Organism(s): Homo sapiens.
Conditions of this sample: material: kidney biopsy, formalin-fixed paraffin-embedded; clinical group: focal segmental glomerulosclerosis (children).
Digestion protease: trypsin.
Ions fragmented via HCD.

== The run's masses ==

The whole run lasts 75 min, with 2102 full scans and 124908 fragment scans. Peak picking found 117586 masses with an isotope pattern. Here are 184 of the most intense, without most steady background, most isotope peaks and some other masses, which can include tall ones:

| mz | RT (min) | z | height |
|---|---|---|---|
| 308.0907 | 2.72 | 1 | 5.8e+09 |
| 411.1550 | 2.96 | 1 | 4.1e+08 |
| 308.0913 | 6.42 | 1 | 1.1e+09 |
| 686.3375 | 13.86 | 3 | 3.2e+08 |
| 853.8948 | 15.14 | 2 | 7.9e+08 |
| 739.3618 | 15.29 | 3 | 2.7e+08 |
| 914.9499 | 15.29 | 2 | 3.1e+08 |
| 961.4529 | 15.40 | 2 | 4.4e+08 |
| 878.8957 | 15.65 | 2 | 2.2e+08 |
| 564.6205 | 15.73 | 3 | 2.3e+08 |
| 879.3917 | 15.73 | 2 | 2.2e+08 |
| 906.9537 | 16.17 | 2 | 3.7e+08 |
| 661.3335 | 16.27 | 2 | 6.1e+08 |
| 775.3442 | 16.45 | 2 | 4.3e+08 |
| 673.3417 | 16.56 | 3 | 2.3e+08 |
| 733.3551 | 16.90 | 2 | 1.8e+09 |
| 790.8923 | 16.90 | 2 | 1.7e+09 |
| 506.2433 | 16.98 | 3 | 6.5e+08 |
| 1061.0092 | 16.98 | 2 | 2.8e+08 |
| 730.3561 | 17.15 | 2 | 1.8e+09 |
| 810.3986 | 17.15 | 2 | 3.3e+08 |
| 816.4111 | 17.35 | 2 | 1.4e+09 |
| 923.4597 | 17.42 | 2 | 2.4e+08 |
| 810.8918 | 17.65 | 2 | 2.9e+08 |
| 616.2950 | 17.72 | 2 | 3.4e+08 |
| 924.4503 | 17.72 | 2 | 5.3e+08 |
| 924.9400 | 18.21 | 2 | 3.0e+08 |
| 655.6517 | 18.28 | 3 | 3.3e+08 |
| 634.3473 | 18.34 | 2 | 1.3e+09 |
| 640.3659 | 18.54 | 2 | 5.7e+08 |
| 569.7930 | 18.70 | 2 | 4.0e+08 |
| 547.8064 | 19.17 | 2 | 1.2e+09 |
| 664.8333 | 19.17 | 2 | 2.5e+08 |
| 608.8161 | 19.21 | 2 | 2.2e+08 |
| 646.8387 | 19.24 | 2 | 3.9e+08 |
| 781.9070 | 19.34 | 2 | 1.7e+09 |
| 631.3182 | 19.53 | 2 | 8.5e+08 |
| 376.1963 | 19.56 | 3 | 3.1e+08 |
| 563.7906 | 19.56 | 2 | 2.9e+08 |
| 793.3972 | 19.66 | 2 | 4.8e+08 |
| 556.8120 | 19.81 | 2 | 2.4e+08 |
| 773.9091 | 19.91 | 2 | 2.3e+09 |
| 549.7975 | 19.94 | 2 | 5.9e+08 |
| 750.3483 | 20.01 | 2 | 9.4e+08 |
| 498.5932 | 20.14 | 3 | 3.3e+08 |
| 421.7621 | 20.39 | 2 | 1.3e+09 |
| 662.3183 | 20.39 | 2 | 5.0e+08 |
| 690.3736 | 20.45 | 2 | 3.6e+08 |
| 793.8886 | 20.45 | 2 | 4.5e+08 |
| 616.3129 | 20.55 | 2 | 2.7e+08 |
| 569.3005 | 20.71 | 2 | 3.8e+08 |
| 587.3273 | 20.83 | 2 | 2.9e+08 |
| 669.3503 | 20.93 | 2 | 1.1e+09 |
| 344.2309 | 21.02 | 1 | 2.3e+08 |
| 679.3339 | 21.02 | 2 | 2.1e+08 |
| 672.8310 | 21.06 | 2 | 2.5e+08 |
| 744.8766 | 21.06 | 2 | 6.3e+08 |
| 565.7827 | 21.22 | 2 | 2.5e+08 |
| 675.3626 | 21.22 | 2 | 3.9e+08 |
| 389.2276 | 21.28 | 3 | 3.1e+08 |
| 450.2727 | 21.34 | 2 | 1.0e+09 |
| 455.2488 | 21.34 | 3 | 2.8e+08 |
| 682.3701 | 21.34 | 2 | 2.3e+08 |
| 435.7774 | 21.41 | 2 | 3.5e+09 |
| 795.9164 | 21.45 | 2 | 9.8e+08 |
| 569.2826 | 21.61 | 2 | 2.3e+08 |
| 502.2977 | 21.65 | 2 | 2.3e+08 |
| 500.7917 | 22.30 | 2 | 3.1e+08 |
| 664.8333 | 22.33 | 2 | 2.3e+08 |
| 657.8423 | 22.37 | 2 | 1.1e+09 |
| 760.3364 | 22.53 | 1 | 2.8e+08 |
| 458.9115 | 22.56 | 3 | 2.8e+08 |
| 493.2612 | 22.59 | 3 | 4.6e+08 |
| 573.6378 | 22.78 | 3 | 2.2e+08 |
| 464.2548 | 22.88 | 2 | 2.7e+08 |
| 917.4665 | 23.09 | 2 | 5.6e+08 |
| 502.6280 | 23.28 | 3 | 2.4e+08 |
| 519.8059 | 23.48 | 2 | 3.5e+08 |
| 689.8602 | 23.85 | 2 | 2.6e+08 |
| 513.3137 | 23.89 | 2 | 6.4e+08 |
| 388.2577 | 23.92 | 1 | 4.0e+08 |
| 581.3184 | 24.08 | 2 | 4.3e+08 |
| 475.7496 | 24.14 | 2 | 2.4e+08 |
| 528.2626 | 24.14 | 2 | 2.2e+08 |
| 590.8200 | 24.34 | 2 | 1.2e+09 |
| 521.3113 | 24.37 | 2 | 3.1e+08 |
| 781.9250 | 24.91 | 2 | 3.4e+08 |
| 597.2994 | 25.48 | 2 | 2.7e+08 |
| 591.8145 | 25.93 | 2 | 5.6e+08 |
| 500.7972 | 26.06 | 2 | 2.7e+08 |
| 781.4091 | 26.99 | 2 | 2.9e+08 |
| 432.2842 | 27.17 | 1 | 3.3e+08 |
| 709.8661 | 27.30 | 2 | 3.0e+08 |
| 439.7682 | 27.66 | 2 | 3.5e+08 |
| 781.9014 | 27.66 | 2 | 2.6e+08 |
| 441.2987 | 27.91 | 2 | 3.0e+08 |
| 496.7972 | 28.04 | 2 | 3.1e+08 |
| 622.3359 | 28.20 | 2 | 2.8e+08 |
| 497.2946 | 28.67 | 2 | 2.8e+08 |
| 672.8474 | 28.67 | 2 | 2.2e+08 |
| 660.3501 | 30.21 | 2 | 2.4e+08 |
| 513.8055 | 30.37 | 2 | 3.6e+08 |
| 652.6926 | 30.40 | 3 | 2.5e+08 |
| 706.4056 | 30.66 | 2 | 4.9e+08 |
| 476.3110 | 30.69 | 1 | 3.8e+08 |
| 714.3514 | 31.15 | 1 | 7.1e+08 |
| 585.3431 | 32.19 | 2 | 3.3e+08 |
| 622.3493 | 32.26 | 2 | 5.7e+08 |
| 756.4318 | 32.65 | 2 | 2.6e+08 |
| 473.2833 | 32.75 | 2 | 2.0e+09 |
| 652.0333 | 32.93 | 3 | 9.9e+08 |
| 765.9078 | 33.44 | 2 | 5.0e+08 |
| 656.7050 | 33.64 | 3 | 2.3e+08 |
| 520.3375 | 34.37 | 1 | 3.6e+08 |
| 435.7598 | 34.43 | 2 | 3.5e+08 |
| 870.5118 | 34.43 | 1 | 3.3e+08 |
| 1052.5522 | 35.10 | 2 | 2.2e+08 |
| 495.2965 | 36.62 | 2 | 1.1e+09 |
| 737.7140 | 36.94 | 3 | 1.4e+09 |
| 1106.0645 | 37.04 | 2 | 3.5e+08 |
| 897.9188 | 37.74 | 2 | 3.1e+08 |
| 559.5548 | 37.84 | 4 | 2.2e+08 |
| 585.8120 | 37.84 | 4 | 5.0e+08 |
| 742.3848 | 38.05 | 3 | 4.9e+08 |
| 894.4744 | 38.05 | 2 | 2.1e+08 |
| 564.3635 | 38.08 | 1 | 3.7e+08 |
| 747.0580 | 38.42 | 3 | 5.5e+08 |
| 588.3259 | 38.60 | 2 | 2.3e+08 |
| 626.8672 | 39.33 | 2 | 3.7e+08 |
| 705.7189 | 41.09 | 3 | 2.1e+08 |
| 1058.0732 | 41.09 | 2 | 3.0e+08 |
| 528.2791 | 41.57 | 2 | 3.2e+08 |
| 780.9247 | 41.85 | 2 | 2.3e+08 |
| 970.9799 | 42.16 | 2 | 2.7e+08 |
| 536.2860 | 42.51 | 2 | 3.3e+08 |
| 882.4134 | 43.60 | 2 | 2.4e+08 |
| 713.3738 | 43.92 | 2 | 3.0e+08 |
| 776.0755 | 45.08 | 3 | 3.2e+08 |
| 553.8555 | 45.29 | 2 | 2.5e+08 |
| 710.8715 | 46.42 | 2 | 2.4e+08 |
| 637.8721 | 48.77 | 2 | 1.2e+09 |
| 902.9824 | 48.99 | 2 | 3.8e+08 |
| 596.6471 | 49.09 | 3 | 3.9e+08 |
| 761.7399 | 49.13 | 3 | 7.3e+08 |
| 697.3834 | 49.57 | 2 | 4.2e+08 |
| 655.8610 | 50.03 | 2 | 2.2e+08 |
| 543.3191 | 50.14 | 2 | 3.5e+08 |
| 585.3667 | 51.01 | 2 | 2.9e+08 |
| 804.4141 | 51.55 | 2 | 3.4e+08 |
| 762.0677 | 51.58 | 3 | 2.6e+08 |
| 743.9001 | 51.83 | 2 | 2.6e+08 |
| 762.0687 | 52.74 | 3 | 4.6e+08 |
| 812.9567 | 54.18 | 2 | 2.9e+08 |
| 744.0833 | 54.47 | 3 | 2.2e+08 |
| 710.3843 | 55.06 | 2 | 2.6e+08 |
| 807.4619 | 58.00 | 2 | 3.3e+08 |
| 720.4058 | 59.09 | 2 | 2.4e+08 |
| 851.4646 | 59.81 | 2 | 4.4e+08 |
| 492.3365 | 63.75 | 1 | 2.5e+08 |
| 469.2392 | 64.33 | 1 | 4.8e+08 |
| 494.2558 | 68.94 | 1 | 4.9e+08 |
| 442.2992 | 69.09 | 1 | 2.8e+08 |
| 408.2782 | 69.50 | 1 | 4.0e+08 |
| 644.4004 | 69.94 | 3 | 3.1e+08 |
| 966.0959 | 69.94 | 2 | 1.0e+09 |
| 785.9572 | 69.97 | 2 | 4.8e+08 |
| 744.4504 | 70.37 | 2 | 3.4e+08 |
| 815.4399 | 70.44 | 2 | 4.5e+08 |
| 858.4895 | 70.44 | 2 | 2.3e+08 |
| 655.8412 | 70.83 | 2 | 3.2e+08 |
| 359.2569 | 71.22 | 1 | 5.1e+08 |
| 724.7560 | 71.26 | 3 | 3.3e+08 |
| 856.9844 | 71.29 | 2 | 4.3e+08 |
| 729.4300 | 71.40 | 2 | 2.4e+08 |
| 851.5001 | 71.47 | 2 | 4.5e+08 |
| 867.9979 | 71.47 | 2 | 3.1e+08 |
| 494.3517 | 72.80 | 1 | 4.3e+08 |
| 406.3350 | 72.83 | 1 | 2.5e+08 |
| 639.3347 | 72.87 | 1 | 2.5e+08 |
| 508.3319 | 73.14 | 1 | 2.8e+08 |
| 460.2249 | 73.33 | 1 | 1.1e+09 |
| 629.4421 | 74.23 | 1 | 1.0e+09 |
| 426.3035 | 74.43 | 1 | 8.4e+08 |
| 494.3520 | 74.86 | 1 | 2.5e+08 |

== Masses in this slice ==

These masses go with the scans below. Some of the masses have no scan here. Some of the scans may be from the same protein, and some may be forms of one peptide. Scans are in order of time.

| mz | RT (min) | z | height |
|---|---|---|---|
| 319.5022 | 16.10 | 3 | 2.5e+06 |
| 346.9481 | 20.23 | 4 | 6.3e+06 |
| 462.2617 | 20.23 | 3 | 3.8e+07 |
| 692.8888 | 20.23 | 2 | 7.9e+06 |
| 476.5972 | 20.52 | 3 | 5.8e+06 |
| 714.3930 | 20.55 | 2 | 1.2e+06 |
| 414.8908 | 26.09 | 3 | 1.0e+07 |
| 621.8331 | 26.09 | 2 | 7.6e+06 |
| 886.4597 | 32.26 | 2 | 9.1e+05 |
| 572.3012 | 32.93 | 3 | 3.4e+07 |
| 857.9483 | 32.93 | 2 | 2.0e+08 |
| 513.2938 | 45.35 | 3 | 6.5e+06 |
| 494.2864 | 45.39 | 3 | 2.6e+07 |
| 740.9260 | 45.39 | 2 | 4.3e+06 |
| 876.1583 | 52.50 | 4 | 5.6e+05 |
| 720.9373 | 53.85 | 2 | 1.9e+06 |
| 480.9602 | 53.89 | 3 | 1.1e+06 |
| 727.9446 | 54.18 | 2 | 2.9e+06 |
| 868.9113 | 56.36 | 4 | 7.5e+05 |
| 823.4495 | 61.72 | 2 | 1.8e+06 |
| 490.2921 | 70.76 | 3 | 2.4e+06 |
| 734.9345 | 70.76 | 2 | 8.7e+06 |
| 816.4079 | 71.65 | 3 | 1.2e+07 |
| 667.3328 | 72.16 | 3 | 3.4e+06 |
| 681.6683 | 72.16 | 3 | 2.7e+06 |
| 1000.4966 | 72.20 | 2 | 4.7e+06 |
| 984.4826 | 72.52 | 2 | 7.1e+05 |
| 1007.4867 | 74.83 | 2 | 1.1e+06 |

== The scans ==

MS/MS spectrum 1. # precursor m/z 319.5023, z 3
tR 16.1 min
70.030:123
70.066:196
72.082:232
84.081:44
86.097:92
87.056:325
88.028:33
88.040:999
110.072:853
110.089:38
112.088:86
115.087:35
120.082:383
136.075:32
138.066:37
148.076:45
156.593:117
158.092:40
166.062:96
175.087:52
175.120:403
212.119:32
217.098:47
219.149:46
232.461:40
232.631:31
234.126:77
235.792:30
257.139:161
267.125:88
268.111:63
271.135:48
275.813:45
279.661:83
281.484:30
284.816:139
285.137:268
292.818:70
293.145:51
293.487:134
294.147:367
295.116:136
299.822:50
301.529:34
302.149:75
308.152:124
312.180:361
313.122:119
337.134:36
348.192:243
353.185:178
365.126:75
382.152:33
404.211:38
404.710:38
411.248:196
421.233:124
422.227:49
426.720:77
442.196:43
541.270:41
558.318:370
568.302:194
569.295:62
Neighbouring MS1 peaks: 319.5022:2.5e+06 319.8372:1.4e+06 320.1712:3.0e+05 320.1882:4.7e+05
Possible sequences:
* NFHFVHR: 99%
Assigned peaks:
y1 +R 175.120
y2 +H 312.180
y2++ 156.593
y3 +V 411.248
y4 +F 558.318
y4++ 279.661
y5++ +H 348.192
y5+++ 232.461
y6+++ +F 281.484
y1-NH3 158.092
b3-NH3 382.152
a1 87.056
a2 234.126
int. FH-CO 257.139
int. FH 285.137
imm V 72.082
imm H 110.072
imm R-NH3 112.088
imm F 120.082

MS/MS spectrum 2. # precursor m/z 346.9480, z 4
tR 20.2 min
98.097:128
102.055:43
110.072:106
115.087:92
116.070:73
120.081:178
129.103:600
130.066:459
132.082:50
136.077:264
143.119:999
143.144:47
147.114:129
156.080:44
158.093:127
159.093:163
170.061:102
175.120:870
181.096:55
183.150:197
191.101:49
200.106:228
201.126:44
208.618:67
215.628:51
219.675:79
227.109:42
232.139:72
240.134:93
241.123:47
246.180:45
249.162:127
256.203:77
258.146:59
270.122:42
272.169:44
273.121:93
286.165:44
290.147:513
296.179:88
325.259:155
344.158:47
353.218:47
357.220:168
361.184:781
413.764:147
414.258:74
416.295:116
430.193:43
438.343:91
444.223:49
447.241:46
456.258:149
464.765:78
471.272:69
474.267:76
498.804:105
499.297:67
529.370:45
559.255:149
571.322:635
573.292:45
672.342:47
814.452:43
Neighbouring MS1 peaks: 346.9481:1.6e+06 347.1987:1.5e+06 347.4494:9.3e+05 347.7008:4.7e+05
Possible sequences:
* KEWDLK(me)PIADR: 90%
Assigned peaks:
y1 +R 175.120
y2 +D 290.147
y3 +A 361.184
y3++ 181.096
y4 +I 474.267
y5 +P 571.322
y5++ 286.165
y6++ +K(me) 357.220
y7++ +L 413.764
y8++ +D 471.272
b2 +KE 258.146
b3 +W 444.223
b4 +D 559.255
b5 +L 672.342
b6 +K(me) 814.452
b7++ +P 456.258
y1-NH3 158.093
y2-NH3 273.121
y3-NH3 344.158
b2-H2O 240.134
int. LK(me) 256.203
imm E 102.055
imm W 159.093

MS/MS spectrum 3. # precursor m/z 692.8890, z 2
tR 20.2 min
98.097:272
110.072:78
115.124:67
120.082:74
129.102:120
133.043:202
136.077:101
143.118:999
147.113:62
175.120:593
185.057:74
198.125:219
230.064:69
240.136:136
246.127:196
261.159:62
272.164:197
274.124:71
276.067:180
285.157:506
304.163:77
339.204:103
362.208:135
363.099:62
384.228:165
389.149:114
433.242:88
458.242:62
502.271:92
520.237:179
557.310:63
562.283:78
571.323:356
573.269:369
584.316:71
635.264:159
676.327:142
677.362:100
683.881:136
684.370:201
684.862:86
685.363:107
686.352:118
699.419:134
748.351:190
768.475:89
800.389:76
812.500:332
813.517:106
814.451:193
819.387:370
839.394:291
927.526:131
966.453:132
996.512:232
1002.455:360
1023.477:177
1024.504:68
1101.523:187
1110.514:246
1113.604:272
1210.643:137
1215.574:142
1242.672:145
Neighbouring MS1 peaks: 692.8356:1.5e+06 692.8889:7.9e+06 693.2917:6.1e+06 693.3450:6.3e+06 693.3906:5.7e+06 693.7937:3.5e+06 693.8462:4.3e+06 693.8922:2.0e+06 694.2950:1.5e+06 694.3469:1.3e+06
The same neutral mass as scan 2, in a different charge state and at about the same time. A modification may sit on another residue here, which would move the fragments between the two sites. Recurring here: that scan's b6, y1 and y5.
Possible sequences:
* K(me)EWDLKPIADR: 90%
Assigned peaks:
y1 +R 175.120
y5 571.323
y6 +K 699.419
y7 +L 812.500
y8 +D 927.526
y9 +W 1113.604
y9++ 557.310
y10 +E 1242.672
b2 +K(me)E 272.164
b3 +W 458.242
b4 +D 573.269
b5 +L 686.352
b6 +K 814.451
b10 1210.643
a1 115.124
precursor-H2O++ 683.881
precursor-NH3++ 684.370

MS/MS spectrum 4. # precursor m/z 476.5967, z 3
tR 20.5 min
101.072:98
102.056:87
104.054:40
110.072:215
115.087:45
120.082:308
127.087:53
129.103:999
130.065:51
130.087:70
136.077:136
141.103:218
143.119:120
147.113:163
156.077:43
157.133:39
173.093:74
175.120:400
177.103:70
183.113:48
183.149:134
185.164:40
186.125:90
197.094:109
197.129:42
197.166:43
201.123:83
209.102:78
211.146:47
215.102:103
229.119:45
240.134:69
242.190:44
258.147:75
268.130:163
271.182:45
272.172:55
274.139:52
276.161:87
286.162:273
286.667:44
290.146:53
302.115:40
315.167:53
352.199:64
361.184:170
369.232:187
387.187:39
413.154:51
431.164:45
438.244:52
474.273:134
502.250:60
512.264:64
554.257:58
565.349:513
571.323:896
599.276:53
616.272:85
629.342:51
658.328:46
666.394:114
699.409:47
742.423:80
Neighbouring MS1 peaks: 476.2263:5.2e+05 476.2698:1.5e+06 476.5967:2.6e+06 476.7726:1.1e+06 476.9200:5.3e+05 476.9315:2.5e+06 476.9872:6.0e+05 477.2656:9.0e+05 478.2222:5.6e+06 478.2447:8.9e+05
Possible sequences:
* KEWD(cam)LKPIADR: 40%
* KE(cam)WDLKPIADR: 20%
* (cam)-KEWDLKPIADR: 10%
* anything else: 30%
Same sequence; the site is what is uncertain.
Assigned peaks, assuming the first:
y1 +R 175.120
y2 +D 290.146
y3 +A 361.184
y4 +I 474.273
y5 +P 571.323
y5++ 286.162
y6 +K 699.409
b2 +KE 258.147
b4 +WD(cam) 616.272
b2-H2O 240.134
imm E 102.056

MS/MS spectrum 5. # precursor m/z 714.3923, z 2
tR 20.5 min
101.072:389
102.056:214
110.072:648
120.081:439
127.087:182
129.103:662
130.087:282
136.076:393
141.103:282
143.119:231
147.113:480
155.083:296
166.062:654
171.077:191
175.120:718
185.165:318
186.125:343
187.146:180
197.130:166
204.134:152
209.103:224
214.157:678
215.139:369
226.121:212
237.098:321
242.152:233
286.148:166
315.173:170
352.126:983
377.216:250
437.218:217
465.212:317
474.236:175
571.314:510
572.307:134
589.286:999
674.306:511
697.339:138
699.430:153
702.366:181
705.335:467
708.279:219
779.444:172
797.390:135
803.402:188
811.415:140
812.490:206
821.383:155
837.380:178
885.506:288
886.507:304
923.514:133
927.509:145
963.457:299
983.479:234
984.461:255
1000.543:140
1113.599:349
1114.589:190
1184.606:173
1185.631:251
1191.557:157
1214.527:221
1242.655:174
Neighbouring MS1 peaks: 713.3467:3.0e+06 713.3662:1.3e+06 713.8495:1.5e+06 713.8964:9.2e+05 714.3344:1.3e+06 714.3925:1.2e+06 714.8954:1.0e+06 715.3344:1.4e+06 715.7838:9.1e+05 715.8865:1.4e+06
Possible sequences:
* K(cam)EWDLKPIADR: 20%
* (cam)-KEWDLKPIADR: 10%
* KE(cam)WDLKPIADR: 5%
* anything else: 65%
Same sequence; the site is what is uncertain.
Assigned peaks, assuming the first:
y1 +R 175.120
y5 571.314
y7 +LK 812.490
y8 +D 927.509
y9 +W 1113.599
y10 +E 1242.655
b2 +K(cam)E 315.173
imm E 102.056

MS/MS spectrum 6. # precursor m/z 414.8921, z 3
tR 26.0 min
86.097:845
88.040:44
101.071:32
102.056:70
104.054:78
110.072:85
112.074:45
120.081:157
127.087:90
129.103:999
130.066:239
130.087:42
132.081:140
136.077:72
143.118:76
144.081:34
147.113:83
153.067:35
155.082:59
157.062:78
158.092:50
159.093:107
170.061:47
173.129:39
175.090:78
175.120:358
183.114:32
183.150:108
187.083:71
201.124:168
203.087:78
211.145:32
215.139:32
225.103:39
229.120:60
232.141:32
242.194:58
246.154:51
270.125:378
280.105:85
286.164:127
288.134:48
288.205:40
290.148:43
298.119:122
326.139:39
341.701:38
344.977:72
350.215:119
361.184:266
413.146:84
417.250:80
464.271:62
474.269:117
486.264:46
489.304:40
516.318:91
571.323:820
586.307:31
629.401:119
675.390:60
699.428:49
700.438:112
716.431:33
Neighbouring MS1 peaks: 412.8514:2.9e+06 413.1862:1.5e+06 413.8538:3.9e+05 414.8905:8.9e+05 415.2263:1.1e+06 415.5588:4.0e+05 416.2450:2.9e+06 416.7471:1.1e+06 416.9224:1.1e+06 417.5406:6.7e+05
Against scan 2, the neutral mass is about 142.11 Da lighter. The peaks in common include that scan's y1, y2, y3, y4, y5 and y5++.
Possible sequences:
* EWDLKPIADR: 99%
Assigned peaks:
y1 +R 175.120
y2 +D 290.148
y3 +A 361.184
y4 +I 474.269
y5 +P 571.323
y5++ 286.164
y6 +K 699.428
y6++ 350.215
y8++ +DL 464.271
y1-NH3 158.092
y6-NH3++ 341.701
b2-H2O 298.119
b3-H2O 413.146
a1 102.056
a2 288.134
int. PI-CO 183.150
int. DL-CO 201.124
int. PI 211.145
int. DL 229.120
imm L/I 86.097
imm D 88.040
imm W 159.093

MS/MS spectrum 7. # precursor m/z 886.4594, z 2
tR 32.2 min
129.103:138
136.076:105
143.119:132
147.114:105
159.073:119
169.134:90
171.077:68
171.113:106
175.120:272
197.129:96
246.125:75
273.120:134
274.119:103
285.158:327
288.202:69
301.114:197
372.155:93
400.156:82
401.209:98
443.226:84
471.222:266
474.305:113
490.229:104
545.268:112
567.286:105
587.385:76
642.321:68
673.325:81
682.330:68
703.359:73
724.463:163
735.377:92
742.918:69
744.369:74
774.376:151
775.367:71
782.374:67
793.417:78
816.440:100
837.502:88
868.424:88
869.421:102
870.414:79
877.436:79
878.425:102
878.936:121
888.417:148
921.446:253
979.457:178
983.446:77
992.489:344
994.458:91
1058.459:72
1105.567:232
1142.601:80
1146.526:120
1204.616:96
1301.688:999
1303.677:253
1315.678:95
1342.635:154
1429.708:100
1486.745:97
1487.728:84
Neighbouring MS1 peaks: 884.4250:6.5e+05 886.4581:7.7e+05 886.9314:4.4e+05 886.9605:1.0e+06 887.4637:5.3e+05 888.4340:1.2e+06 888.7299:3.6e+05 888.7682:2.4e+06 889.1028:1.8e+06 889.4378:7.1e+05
Possible sequences:
* VANE(cam)PVLAFTQGSPER: 90%
Assigned peaks:
y1 +R 175.120
y3 +PE 401.209
y5 +GS 545.268
y6 +Q 673.325
y7 +T 774.376
y8 +F 921.446
y9 +A 992.489
y10 +L 1105.567
y11 +V 1204.616
y12 +P 1301.688
y13 +E(cam) 1487.728
y13++ 744.369
b2 +VA 171.113
b3 +N 285.158
b4 +E(cam) 471.222
y13-H2O++ 735.377
a2 143.119
a4 443.226
precursor-H2O++ 877.436
int. PV-CO 169.134
int. PV 197.129
int. QGS 273.120
int. NE(cam) 301.114
int. ANE(cam) 372.155

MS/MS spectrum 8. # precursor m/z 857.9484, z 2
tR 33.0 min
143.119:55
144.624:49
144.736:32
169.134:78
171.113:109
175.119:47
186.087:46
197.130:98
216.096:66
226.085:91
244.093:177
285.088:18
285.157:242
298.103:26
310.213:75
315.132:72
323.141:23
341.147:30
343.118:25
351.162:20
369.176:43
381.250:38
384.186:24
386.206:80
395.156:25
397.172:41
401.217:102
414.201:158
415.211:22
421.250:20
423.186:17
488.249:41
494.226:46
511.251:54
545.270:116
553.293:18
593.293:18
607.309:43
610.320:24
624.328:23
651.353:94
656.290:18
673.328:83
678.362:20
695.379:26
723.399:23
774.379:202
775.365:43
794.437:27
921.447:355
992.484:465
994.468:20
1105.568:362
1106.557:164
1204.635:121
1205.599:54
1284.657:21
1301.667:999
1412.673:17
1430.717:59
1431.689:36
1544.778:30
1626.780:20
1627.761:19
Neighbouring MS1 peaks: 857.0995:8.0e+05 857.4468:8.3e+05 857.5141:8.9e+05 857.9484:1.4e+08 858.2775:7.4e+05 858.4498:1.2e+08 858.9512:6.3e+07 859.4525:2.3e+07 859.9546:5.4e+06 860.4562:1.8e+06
Against scan 7, the neutral mass is about 57.02 Da lighter. Recurring here: that scan's y3, y5, y6, y7, y8, y9, y10 and y11. Moved by the same mass: scan 7's b4 to 414.201, y13 to 1430.717.
Possible sequences:
* VANEPVLAFTQGSPER: 99%
Assigned peaks:
y1 +R 175.119
y3 +PE 401.217
y4 +S 488.249
y5 +G 545.270
y6 +Q 673.328
y7 +T 774.379
y8 +F 921.447
y9 +A 992.484
y10 +L 1105.568
y10++ 553.293
y11 +V 1204.635
y12++ +P 651.353
y13 +E 1430.717
y14 +N 1544.778
b2 +VA 171.113
b3 +N 285.157
b4 +E 414.201
b5 +P 511.251
b6 +V 610.320
b7 +L 723.399
b8 +A 794.437
y3-NH3 384.186
y12-NH3 1284.657
b4-NH3 397.172
b5-NH3 494.226
b6-NH3 593.293
a2 143.119
a4 386.206
int. PV-CO 169.134
int. AN 186.087
int. PV 197.130
int. NE-H2O 226.085
int. NE 244.093
int. PVL 310.213
int. ANE 315.132
int. NEP 341.147
int. PVLA 381.250

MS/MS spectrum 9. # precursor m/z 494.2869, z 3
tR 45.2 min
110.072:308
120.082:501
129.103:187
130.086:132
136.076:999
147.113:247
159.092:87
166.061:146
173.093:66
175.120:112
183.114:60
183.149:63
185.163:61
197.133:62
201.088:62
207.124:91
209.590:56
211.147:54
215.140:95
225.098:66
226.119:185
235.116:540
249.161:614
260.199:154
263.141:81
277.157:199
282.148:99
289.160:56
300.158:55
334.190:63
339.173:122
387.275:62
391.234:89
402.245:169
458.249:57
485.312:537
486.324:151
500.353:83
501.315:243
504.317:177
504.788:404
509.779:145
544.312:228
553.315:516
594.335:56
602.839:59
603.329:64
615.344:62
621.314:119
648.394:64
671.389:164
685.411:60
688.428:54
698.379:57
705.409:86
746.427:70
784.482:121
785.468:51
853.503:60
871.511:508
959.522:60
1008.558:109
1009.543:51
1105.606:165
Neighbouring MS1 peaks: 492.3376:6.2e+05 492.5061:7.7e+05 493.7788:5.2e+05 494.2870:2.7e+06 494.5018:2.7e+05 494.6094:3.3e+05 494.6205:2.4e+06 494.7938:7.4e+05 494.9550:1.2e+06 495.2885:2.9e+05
Possible sequences:
* LYVPHSLWPQIK: 99%
Assigned peaks:
y1 +K 147.113
y2 +I 260.199
y4 +PQ 485.312
y5 +W 671.389
y6 +L 784.482
y7 +S 871.511
y8 +H 1008.558
y8++ 504.788
y9 +P 1105.606
y9++ 553.315
y10++ +V 602.839
b2 +LY 277.157
y1-H2O 129.103
y1-NH3 130.086
y7-H2O 853.503
y9-H2O++ 544.312
y10-NH3++ 594.335
a2 249.161
int. HS 225.098
int. PQ 226.119
int. YV 263.141
int. VPH 334.190
int. PHSLW 621.314
imm H 110.072
imm Y 136.076
imm W 159.092

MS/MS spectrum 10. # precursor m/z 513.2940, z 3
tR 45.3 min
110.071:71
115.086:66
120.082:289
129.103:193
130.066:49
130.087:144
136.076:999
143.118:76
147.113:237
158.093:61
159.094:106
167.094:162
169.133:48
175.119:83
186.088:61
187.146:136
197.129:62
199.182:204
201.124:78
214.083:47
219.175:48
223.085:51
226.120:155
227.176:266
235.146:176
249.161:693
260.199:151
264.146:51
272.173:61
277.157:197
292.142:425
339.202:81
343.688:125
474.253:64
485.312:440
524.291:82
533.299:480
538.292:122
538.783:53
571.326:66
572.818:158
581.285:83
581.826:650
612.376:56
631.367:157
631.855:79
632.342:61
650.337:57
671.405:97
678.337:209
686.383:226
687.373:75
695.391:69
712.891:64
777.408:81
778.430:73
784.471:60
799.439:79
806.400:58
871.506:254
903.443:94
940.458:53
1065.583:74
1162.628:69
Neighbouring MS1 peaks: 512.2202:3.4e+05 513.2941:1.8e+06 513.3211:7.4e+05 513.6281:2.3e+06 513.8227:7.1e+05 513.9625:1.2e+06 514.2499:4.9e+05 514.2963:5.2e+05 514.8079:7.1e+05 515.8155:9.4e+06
Against scan 9, this peptide measures about 57.02 Da heavier. The peaks in common include scan 9's b2, y1, y2, y4, y6 and y7. Shifted by that mass, divided by the ion's charge: that scan's y8 to 1065.583, y8++ to 533.299, y9++ to 581.826.
Possible sequences:
* LYVPH(cam)SLWPQIK: 90%
Assigned peaks:
y1 +K 147.113
y2 +I 260.199
y4 +PQ 485.312
y6 +LW 784.471
y7 +S 871.506
y8 +H(cam) 1065.583
y8++ 533.299
y9++ +P 581.826
y10++ +V 631.367
y11++ +Y 712.891
b2 +LY 277.157
y1-H2O 129.103
y1-NH3 130.087
y8-H2O++ 524.291
y9-H2O++ 572.818
b11-H2O++ 687.373
a2 249.161
int. VP-CO 169.133
int. VP 197.129
int. SL 201.124
int. PQ 226.120
int. PH(cam)-CO 264.146
int. PH(cam) 292.142
int. PQI 339.202
int. H(cam)SLW 581.285
int. PH(cam)SLW 678.337
imm H 110.071
imm Y 136.076
imm W 159.094

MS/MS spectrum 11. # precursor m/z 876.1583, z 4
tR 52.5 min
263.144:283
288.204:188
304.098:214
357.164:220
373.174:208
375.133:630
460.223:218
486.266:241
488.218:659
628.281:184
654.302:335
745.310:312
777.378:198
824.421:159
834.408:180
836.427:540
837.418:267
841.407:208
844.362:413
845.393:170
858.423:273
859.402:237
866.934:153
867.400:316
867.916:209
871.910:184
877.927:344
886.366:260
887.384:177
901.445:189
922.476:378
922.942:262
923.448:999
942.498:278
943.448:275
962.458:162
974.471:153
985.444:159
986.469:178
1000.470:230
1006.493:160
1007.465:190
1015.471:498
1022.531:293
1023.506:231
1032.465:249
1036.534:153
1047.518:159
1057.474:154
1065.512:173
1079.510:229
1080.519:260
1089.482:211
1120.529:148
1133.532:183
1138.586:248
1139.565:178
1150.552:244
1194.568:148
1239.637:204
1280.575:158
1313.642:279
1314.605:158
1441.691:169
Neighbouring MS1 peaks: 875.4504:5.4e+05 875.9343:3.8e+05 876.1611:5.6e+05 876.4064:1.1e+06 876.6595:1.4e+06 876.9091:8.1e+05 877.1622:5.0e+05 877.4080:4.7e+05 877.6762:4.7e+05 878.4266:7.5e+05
Possible sequences:
* (carb)-MEAIPC(cam)VVGDEEVWTSDVQYQVSPFNHGHK: 90%
Assigned peaks:
y7 836.427
y8 +S 923.448
y9 +V 1022.531
y10 +Q 1150.552
y11 +Y 1313.642
y12 +Q 1441.691
y15++ +SDV 871.910
y17++ +WT 1015.471
b2 +(carb)-ME 304.098
b3 +A 375.133
b4 +I 488.218
b6 +PC(cam) 745.310
b7 +V 844.362
b8 +V 943.448
b9 +G 1000.470
y10-NH3 1133.532
y17-H2O++ 1006.493
y19-H2O++ 1120.529
a4 460.223
int. PC(cam)VVGD 628.281

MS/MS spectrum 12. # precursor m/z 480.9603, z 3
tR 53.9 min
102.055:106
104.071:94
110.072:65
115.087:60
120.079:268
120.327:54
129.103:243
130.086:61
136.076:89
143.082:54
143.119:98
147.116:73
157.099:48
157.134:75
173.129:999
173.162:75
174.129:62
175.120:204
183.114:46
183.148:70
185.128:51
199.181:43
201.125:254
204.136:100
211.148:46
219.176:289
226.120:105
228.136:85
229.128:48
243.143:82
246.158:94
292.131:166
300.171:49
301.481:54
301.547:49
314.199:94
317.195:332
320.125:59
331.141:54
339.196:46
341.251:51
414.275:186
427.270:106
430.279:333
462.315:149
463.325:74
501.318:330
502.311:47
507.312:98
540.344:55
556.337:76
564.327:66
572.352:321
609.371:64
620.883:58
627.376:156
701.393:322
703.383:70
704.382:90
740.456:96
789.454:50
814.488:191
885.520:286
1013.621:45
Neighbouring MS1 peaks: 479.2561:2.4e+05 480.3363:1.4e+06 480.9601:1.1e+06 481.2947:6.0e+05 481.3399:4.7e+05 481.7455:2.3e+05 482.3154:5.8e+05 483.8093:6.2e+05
Possible sequences:
* SLLNKAIEAALAAR: 99%
Assigned peaks:
y1 +R 175.120
y2 +A 246.158
y3 +A 317.195
y4 +L 430.279
y5 +A 501.318
y6 +A 572.352
y7 +E 701.393
y8 +I 814.488
y9 +A 885.520
y10 +K 1013.621
y10++ 507.312
y11++ +N 564.327
y12++ +L 620.883
b2 +SL 201.125
b5 +LNK 556.337
b6 +A 627.376
b6++ 314.199
b7 +I 740.456
y2-NH3 229.128
y3-NH3 300.171
b2-H2O 183.114
b6-H2O 609.371
a2 173.129
int. AA-CO 115.087
int. AA 143.082
int. AI-CO 157.134
int. AI 185.128
int. LN 228.136
int. LNKA 427.270
imm E 102.055

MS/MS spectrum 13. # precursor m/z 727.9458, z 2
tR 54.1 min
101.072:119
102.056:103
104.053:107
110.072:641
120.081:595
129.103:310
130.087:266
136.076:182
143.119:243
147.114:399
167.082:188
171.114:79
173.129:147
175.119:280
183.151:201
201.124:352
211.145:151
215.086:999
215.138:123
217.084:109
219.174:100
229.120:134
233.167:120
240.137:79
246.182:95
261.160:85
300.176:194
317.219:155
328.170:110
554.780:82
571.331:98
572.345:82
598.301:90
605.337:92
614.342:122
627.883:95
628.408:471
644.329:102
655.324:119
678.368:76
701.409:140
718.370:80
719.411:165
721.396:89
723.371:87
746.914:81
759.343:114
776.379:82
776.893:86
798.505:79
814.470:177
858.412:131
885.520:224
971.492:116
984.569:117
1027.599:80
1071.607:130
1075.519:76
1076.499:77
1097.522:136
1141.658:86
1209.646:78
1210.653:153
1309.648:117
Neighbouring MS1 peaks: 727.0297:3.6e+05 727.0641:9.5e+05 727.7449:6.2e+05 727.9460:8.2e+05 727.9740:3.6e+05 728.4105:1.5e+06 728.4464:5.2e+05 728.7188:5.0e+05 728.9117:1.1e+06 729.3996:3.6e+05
Possible sequences:
* SLLNK(me)AIEAALAAR: 40%
* anything else: 60%
Assigned peaks:
y1 +R 175.119
y6 572.345
y8 +IE 814.470
y9 +A 885.520
y11 +NK(me) 1141.658
y11++ 571.331
y12++ +L 627.883
b2 +SL 201.124
a2 173.129
precursor-NH3++ 719.411
imm E 102.056

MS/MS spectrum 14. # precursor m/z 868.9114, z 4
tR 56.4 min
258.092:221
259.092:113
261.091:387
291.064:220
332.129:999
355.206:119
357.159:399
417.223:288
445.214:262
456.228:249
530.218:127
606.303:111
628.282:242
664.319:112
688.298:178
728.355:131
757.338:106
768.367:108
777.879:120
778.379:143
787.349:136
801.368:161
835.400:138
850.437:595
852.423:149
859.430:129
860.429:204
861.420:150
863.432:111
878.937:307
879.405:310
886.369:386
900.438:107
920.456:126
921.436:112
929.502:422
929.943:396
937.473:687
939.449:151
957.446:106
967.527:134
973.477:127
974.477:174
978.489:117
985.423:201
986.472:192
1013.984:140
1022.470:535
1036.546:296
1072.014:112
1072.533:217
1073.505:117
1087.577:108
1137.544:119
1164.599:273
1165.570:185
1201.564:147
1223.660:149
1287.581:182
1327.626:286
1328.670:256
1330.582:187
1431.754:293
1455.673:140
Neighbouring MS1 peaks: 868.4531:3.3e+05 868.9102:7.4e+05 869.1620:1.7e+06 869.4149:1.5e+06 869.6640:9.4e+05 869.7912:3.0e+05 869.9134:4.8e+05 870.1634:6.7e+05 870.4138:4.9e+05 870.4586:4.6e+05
Possible sequences: unknown

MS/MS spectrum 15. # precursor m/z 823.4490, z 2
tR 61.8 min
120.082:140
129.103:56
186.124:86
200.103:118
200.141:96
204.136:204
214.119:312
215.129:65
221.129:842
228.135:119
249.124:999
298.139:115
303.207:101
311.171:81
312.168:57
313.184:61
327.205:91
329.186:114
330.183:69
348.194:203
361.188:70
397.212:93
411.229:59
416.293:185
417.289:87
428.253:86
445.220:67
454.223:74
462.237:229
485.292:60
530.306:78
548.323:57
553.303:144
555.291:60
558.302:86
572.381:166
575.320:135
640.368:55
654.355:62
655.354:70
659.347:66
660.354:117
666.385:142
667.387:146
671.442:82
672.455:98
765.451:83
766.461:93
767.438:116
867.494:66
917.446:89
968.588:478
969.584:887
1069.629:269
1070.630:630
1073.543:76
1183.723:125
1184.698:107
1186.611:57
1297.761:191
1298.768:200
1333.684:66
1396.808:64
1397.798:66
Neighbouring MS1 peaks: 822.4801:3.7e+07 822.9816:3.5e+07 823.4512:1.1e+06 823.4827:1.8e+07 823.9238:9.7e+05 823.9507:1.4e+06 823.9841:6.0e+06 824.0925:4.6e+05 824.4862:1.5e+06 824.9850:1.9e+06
Possible sequences:
* AQIFLK(fo)AADMLSGPR: 40%
* anything else: 60%
Assigned peaks:
y6 660.354
y9 +AAD 917.446
y10 +K(fo) 1073.543
y11 +L 1186.611
y12 +F 1333.684
b2 +AQ 200.103
b3 +I 313.184
b12++ 659.347
y3-NH3 312.168
imm F 120.082

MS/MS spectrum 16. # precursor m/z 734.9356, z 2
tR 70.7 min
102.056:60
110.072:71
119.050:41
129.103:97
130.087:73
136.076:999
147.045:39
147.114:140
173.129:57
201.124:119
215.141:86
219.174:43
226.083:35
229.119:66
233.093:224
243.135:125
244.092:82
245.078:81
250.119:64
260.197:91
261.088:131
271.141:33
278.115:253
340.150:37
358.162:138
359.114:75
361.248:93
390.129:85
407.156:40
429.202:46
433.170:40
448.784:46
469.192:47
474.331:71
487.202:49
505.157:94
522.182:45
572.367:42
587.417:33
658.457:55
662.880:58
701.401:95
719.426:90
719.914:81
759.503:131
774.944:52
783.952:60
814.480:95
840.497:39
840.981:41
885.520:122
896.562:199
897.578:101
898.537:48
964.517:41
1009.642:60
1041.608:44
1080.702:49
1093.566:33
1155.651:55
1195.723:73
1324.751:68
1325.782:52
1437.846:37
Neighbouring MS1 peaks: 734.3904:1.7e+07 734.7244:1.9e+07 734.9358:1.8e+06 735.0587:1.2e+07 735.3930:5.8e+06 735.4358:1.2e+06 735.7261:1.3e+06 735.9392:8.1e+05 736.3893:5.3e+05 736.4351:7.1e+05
Possible sequences:
* SLLNK(fo)AIEAALAAR: 40%
* anything else: 60%
Assigned peaks:
y7 701.401
y8 +I 814.480
y9 +A 885.520
y10 +K(fo) 1041.608
y11 +N 1155.651
b2 +SL 201.124
a2 173.129
imm E 102.056

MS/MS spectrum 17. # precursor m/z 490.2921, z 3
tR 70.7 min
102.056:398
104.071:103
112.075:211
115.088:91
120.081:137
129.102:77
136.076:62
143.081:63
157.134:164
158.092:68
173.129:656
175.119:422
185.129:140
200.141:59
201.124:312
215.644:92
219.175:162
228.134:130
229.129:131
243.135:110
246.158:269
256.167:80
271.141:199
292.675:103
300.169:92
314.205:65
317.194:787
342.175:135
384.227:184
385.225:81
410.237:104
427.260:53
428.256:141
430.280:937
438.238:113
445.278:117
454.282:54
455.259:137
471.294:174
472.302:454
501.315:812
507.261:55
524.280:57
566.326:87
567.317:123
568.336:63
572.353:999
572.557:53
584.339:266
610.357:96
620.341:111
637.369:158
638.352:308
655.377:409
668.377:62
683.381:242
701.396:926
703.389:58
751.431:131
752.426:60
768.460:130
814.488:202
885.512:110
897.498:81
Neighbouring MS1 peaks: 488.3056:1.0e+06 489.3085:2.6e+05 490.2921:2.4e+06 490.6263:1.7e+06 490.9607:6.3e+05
Against scan 12, the neutral mass is about 28.00 Da heavier. Recurring here: that scan's y2, y3, y4, y5, y6, y7, y8 and y9. Moved by the same mass: that scan's b5 to 584.339, b6 to 655.377, b7 to 768.460.
Possible sequences:
* SLLNK(fo)AIEAALAAR: 90%
Assigned peaks:
y1 +R 175.119
y2 +A 246.158
y3 +A 317.194
y4 +L 430.280
y4++ 215.644
y5 +A 501.315
y6 +A 572.353
y7 +E 701.396
y8 +I 814.488
y9 +A 885.512
b2 +SL 201.124
b3 +L 314.205
b4 +N 428.256
b5 +K(fo) 584.339
b5++ 292.675
b6 +A 655.377
b7 +I 768.460
b8 +E 897.498
y1-NH3 158.092
y2-NH3 229.129
y3-NH3 300.169
y7-H2O 683.381
b4-H2O 410.237
b5-H2O 566.326
b5-NH3 567.317
b6-H2O 637.369
b6-NH3 638.352
b7-NH3 751.431
a2 173.129
int. AA-CO 115.088
int. AA 143.081
int. AI-CO 157.134
int. AI 185.129
int. LN-CO 200.141
int. LN 228.134
int. IE 243.135
int. AAL 256.167
int. NK(fo) 271.141
int. NK(fo)A 342.175
int. LNK(fo) 384.227
int. LNK(fo)A 455.259
imm E 102.056

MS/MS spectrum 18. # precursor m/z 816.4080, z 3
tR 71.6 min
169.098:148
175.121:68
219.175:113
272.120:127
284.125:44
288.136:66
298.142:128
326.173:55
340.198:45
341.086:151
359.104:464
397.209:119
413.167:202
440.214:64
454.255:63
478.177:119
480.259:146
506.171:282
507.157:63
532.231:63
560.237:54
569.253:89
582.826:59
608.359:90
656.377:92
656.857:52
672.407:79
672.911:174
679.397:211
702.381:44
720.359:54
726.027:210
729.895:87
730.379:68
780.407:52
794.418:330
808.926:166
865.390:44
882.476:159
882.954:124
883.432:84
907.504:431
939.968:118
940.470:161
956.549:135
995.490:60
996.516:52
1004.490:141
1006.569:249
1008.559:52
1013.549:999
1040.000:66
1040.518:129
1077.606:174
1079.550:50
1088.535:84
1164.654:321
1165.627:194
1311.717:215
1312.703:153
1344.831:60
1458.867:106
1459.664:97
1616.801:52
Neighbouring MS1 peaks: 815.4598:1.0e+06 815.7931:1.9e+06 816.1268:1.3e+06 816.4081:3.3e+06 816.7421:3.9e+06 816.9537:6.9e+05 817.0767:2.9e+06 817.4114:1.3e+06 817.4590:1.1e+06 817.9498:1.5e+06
Possible sequences:
* VGDPAEDFGTFFSAVIDAKSFAR: 99%
Assigned peaks:
y1 +R 175.121
y4 +SFA 480.259
y5 +K 608.359
y6 +A 679.397
y6++ 340.198
y7 +D 794.418
y8 +I 907.504
y8++ 454.255
y9 +V 1006.569
y10 +A 1077.606
y11 +S 1164.654
y11++ 582.826
y12 +F 1311.717
y13++ +F 729.895
y14++ +T 780.407
y15++ +G 808.926
y16++ +F 882.476
y17++ +D 939.968
y18++ +E 1004.490
y19++ +A 1040.000
y20++ +P 1088.535
y20+++ 726.027
b3 +VGD 272.120
b5 +PA 440.214
b6 +E 569.253
y18-H2O++ 995.490
y20-H2O++ 1079.550
int. PA 169.098
int. DPA 284.125
int. PAE 298.142
int. DPAE 413.167
int. PAEDF 560.237
y17++ M+1 940.470

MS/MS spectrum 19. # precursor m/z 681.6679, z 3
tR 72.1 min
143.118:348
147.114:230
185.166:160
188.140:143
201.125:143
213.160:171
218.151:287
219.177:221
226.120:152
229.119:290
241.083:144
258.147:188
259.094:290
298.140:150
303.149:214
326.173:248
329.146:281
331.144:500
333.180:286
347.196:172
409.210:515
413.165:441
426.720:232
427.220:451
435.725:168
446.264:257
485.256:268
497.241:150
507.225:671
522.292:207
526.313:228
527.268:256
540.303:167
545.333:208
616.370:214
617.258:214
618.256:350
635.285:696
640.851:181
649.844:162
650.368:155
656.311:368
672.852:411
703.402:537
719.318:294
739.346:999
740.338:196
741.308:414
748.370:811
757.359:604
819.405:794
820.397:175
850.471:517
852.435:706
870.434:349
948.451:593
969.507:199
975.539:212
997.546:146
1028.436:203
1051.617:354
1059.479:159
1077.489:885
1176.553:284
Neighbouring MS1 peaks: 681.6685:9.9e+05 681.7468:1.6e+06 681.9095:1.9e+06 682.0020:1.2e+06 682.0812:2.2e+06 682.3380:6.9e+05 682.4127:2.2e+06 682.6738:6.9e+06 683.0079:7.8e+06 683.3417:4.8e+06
Possible sequences:
* (cam)-VGDPAEDFGTFFSAVIDAK: 65%
* VGD(cam)PAEDFGTFFSAVIDAK: 5%
* anything else: 30%
Same sequence; the site is what is uncertain.
Assigned peaks, assuming the first:
y1 +K 147.114
y2 +A 218.151
y3 +D 333.180
y4 +I 446.264
y5 +V 545.333
y6 +A 616.370
y7 +S 703.402
y8 +F 850.471
y9 +F 997.546
b3 +(cam)-VGD 329.146
b5 +PA 497.241
b7 +ED 741.308
y2-NH3 201.125
b10-H2O 1028.436

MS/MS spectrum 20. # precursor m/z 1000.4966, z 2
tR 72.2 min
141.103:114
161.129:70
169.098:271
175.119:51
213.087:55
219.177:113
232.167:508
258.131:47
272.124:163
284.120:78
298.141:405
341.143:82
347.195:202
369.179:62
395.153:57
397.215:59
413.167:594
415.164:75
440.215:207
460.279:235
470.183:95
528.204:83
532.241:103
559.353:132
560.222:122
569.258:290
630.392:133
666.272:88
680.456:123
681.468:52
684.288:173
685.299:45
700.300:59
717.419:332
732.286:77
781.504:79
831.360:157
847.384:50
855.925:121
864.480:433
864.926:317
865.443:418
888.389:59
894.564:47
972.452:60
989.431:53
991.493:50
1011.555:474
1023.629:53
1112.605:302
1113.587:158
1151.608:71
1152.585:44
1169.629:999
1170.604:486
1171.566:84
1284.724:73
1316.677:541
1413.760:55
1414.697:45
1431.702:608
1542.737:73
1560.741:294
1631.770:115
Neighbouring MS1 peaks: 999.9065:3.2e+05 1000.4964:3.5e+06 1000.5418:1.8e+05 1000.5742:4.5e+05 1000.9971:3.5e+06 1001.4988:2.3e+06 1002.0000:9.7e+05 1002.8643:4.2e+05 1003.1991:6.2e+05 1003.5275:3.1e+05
Possible sequences: unassigned

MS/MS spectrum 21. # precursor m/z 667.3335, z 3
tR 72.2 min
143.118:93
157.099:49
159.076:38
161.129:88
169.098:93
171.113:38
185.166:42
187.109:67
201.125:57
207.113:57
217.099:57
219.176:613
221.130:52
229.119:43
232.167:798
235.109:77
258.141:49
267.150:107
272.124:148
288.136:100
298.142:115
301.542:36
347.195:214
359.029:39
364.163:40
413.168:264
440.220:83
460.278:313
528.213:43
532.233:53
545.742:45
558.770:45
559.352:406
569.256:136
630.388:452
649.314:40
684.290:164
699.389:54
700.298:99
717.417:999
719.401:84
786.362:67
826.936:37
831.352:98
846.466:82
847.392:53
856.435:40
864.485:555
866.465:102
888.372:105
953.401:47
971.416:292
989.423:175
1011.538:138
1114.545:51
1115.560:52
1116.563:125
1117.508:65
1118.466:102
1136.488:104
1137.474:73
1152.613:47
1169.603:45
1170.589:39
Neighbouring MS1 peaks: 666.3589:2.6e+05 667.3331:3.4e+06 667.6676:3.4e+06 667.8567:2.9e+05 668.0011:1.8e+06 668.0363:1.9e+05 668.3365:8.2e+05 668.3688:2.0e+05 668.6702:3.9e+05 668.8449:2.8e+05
Possible sequences: no confident match

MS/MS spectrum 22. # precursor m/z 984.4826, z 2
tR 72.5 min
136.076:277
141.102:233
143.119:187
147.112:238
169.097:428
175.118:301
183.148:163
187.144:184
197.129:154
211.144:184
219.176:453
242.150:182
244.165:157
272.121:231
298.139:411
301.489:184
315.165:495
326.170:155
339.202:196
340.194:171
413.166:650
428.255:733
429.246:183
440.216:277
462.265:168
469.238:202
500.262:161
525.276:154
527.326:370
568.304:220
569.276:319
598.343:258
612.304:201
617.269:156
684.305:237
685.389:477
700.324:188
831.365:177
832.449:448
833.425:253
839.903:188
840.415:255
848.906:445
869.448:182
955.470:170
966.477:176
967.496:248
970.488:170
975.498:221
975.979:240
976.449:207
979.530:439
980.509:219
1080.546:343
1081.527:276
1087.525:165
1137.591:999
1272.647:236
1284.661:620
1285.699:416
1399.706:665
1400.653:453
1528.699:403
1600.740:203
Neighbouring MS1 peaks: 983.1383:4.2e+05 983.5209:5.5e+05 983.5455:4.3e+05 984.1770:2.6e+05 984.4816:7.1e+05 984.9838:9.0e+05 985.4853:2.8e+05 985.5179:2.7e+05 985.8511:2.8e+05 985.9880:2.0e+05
Compared with scan 18, the neutral mass is about 479.25 Da lighter. Recurring here: that scan's b3 and b5. Moved by the same mass: scan 18's y7 to 315.165 (y3 here), y8 to 428.255 (y4 here), y9 to 527.326 (y5 here), y11 to 685.389 (y7 here), y12 to 832.449 (y8 here).
Possible sequences:
* VGDPAEDFGTFFSAVID(-h2o)AK: 85%
* anything else: 15%
Assigned peaks:
y1 +K 147.112
y3 +D(-h2o)A 315.165
y4 +I 428.255
y5 +V 527.326
y7 +SA 685.389
y8 +F 832.449
y9 +F 979.530
y11 +GT 1137.591
y12 +F 1284.661
y13 +D 1399.706
y16++ +PAE 848.906
b3 +VGD 272.121
b5 +PA 440.216
b8 +EDF 831.365
y3-NH3 298.139
y16-H2O++ 839.903
y16-NH3++ 840.415
precursor-NH3++ 975.979
int. PA-CO 141.102
int. PA 169.097
int. DPAE 413.166

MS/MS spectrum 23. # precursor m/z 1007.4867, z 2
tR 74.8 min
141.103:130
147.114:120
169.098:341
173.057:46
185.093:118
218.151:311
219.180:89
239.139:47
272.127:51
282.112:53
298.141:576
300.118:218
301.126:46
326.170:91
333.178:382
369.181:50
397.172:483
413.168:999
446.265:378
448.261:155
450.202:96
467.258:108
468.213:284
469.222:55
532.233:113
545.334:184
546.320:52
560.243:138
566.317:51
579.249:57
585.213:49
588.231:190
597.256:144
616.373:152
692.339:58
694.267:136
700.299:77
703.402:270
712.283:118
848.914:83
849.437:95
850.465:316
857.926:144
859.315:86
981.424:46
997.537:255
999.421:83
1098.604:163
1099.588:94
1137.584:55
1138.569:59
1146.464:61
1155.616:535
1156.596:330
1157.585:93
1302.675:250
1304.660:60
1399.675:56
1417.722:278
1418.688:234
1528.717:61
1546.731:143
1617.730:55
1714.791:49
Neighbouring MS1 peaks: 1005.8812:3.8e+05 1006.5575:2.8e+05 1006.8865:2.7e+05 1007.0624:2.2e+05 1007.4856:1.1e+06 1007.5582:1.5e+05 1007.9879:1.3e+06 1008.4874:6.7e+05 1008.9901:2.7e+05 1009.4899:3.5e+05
Possible sequences:
* (fo)-VGDPAEDFGTFFSAVIDAK: 75%
* anything else: 25%
Assigned peaks:
y1 +K 147.114
y2 +A 218.151
y3 +D 333.178
y4 +I 446.265
y5 +V 545.334
y6 +A 616.373
y7 +S 703.402
y8 +F 850.465
y9 +F 997.537
y10 +T 1098.604
y11 +G 1155.616
y12 +F 1302.675
y13 +D 1417.722
y14 +E 1546.731
y16++ +PA 857.926
b2 +(fo)-VG 185.093
b3 +D 300.118
b4 +P 397.172
b5 +A 468.213
b6 +E 597.256
b7 +D 712.283
y11-H2O 1137.584
y11-NH3 1138.569
y13-H2O 1399.675
y14-H2O 1528.717
y16-H2O++ 848.914
b3-H2O 282.112
b5-H2O 450.202
b6-H2O 579.249
b7-H2O 694.267
b10-H2O 999.421
b11-H2O 1146.464
a3 272.127
a4 369.181
int. PA-CO 141.103
int. PA 169.098
int. GD 173.057
int. PAE 298.141
int. DPAE 413.168
int. PAEDF 560.243

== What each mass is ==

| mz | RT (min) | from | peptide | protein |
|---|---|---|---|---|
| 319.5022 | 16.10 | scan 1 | NFHFVHR | ALDH4A1 |
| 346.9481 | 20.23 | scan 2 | KEWDLK(me)PIADR | ALDH4A1 |
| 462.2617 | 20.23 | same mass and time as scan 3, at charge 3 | K(me)EWDLKPIADR | ALDH4A1 |
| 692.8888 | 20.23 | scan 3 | K(me)EWDLKPIADR | ALDH4A1 |
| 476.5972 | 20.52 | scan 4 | KEWD(cam)LKPIADR (only a guess) | ALDH4A1, if the peptide is right |
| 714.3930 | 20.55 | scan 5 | K(cam)EWDLKPIADR (only a guess) | ALDH4A1, if the peptide is right |
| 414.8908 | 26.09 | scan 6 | EWDLKPIADR | ALDH4A1 |
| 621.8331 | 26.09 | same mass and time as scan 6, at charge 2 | EWDLKPIADR | ALDH4A1 |
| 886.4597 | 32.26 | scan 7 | VANE(cam)PVLAFTQGSPER | ALDH4A1 |
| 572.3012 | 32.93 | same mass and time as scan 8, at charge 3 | VANEPVLAFTQGSPER | ALDH4A1 |
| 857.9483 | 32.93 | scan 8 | VANEPVLAFTQGSPER | ALDH4A1 |
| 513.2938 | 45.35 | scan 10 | LYVPH(cam)SLWPQIK | ALDH4A1 |
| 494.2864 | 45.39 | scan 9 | LYVPHSLWPQIK | ALDH4A1 |
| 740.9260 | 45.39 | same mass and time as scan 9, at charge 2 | LYVPHSLWPQIK | ALDH4A1 |
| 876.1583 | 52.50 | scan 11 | (carb)-MEAIPC(cam)VVGDEEVWTSDVQYQVSPFNHGHK | ALDH4A1 |
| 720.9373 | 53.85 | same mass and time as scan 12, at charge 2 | SLLNKAIEAALAAR | ALDH4A1 |
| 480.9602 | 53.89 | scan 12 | SLLNKAIEAALAAR | ALDH4A1 |
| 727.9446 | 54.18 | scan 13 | SLLNK(me)AIEAALAAR (only a guess) | ALDH4A1, if the peptide is right |
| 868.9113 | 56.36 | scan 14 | unlabelled | - |
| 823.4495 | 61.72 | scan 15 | AQIFLK(fo)AADMLSGPR (only a guess) | ALDH4A1, if the peptide is right |
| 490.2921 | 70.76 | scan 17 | SLLNK(fo)AIEAALAAR | ALDH4A1 |
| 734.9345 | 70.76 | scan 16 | SLLNK(fo)AIEAALAAR (only a guess) | ALDH4A1, if the peptide is right |
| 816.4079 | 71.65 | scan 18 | VGDPAEDFGTFFSAVIDAKSFAR | ALDH4A1 |
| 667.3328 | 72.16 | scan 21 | unlabelled | - |
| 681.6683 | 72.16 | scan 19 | (cam)-VGDPAEDFGTFFSAVIDAK (uncertain) | ALDH4A1, if the peptide is right |
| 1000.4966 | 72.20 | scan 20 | unlabelled | - |
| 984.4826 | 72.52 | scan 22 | VGDPAEDFGTFFSAVID(-h2o)AK | ALDH4A1 |
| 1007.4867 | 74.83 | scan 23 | (fo)-VGDPAEDFGTFFSAVIDAK (uncertain) | ALDH4A1, if the peptide is right |

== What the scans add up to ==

- Scans 1, 2, 3, 6, 7, 8, 9, 10, 11, 12, 17, 18 and 22: 9 peptides of Delta-1-pyrroline-5-carboxylate dehydrogenase, mitochondrial (ALDH4A1, P30038). These scans cover residues 32-47, 61-90, 100-124, 319-325, 354-365 and 377-399 of its 563 residues. Scans 4, 5, 13, 15, 16, 19 and 23 may belong here too.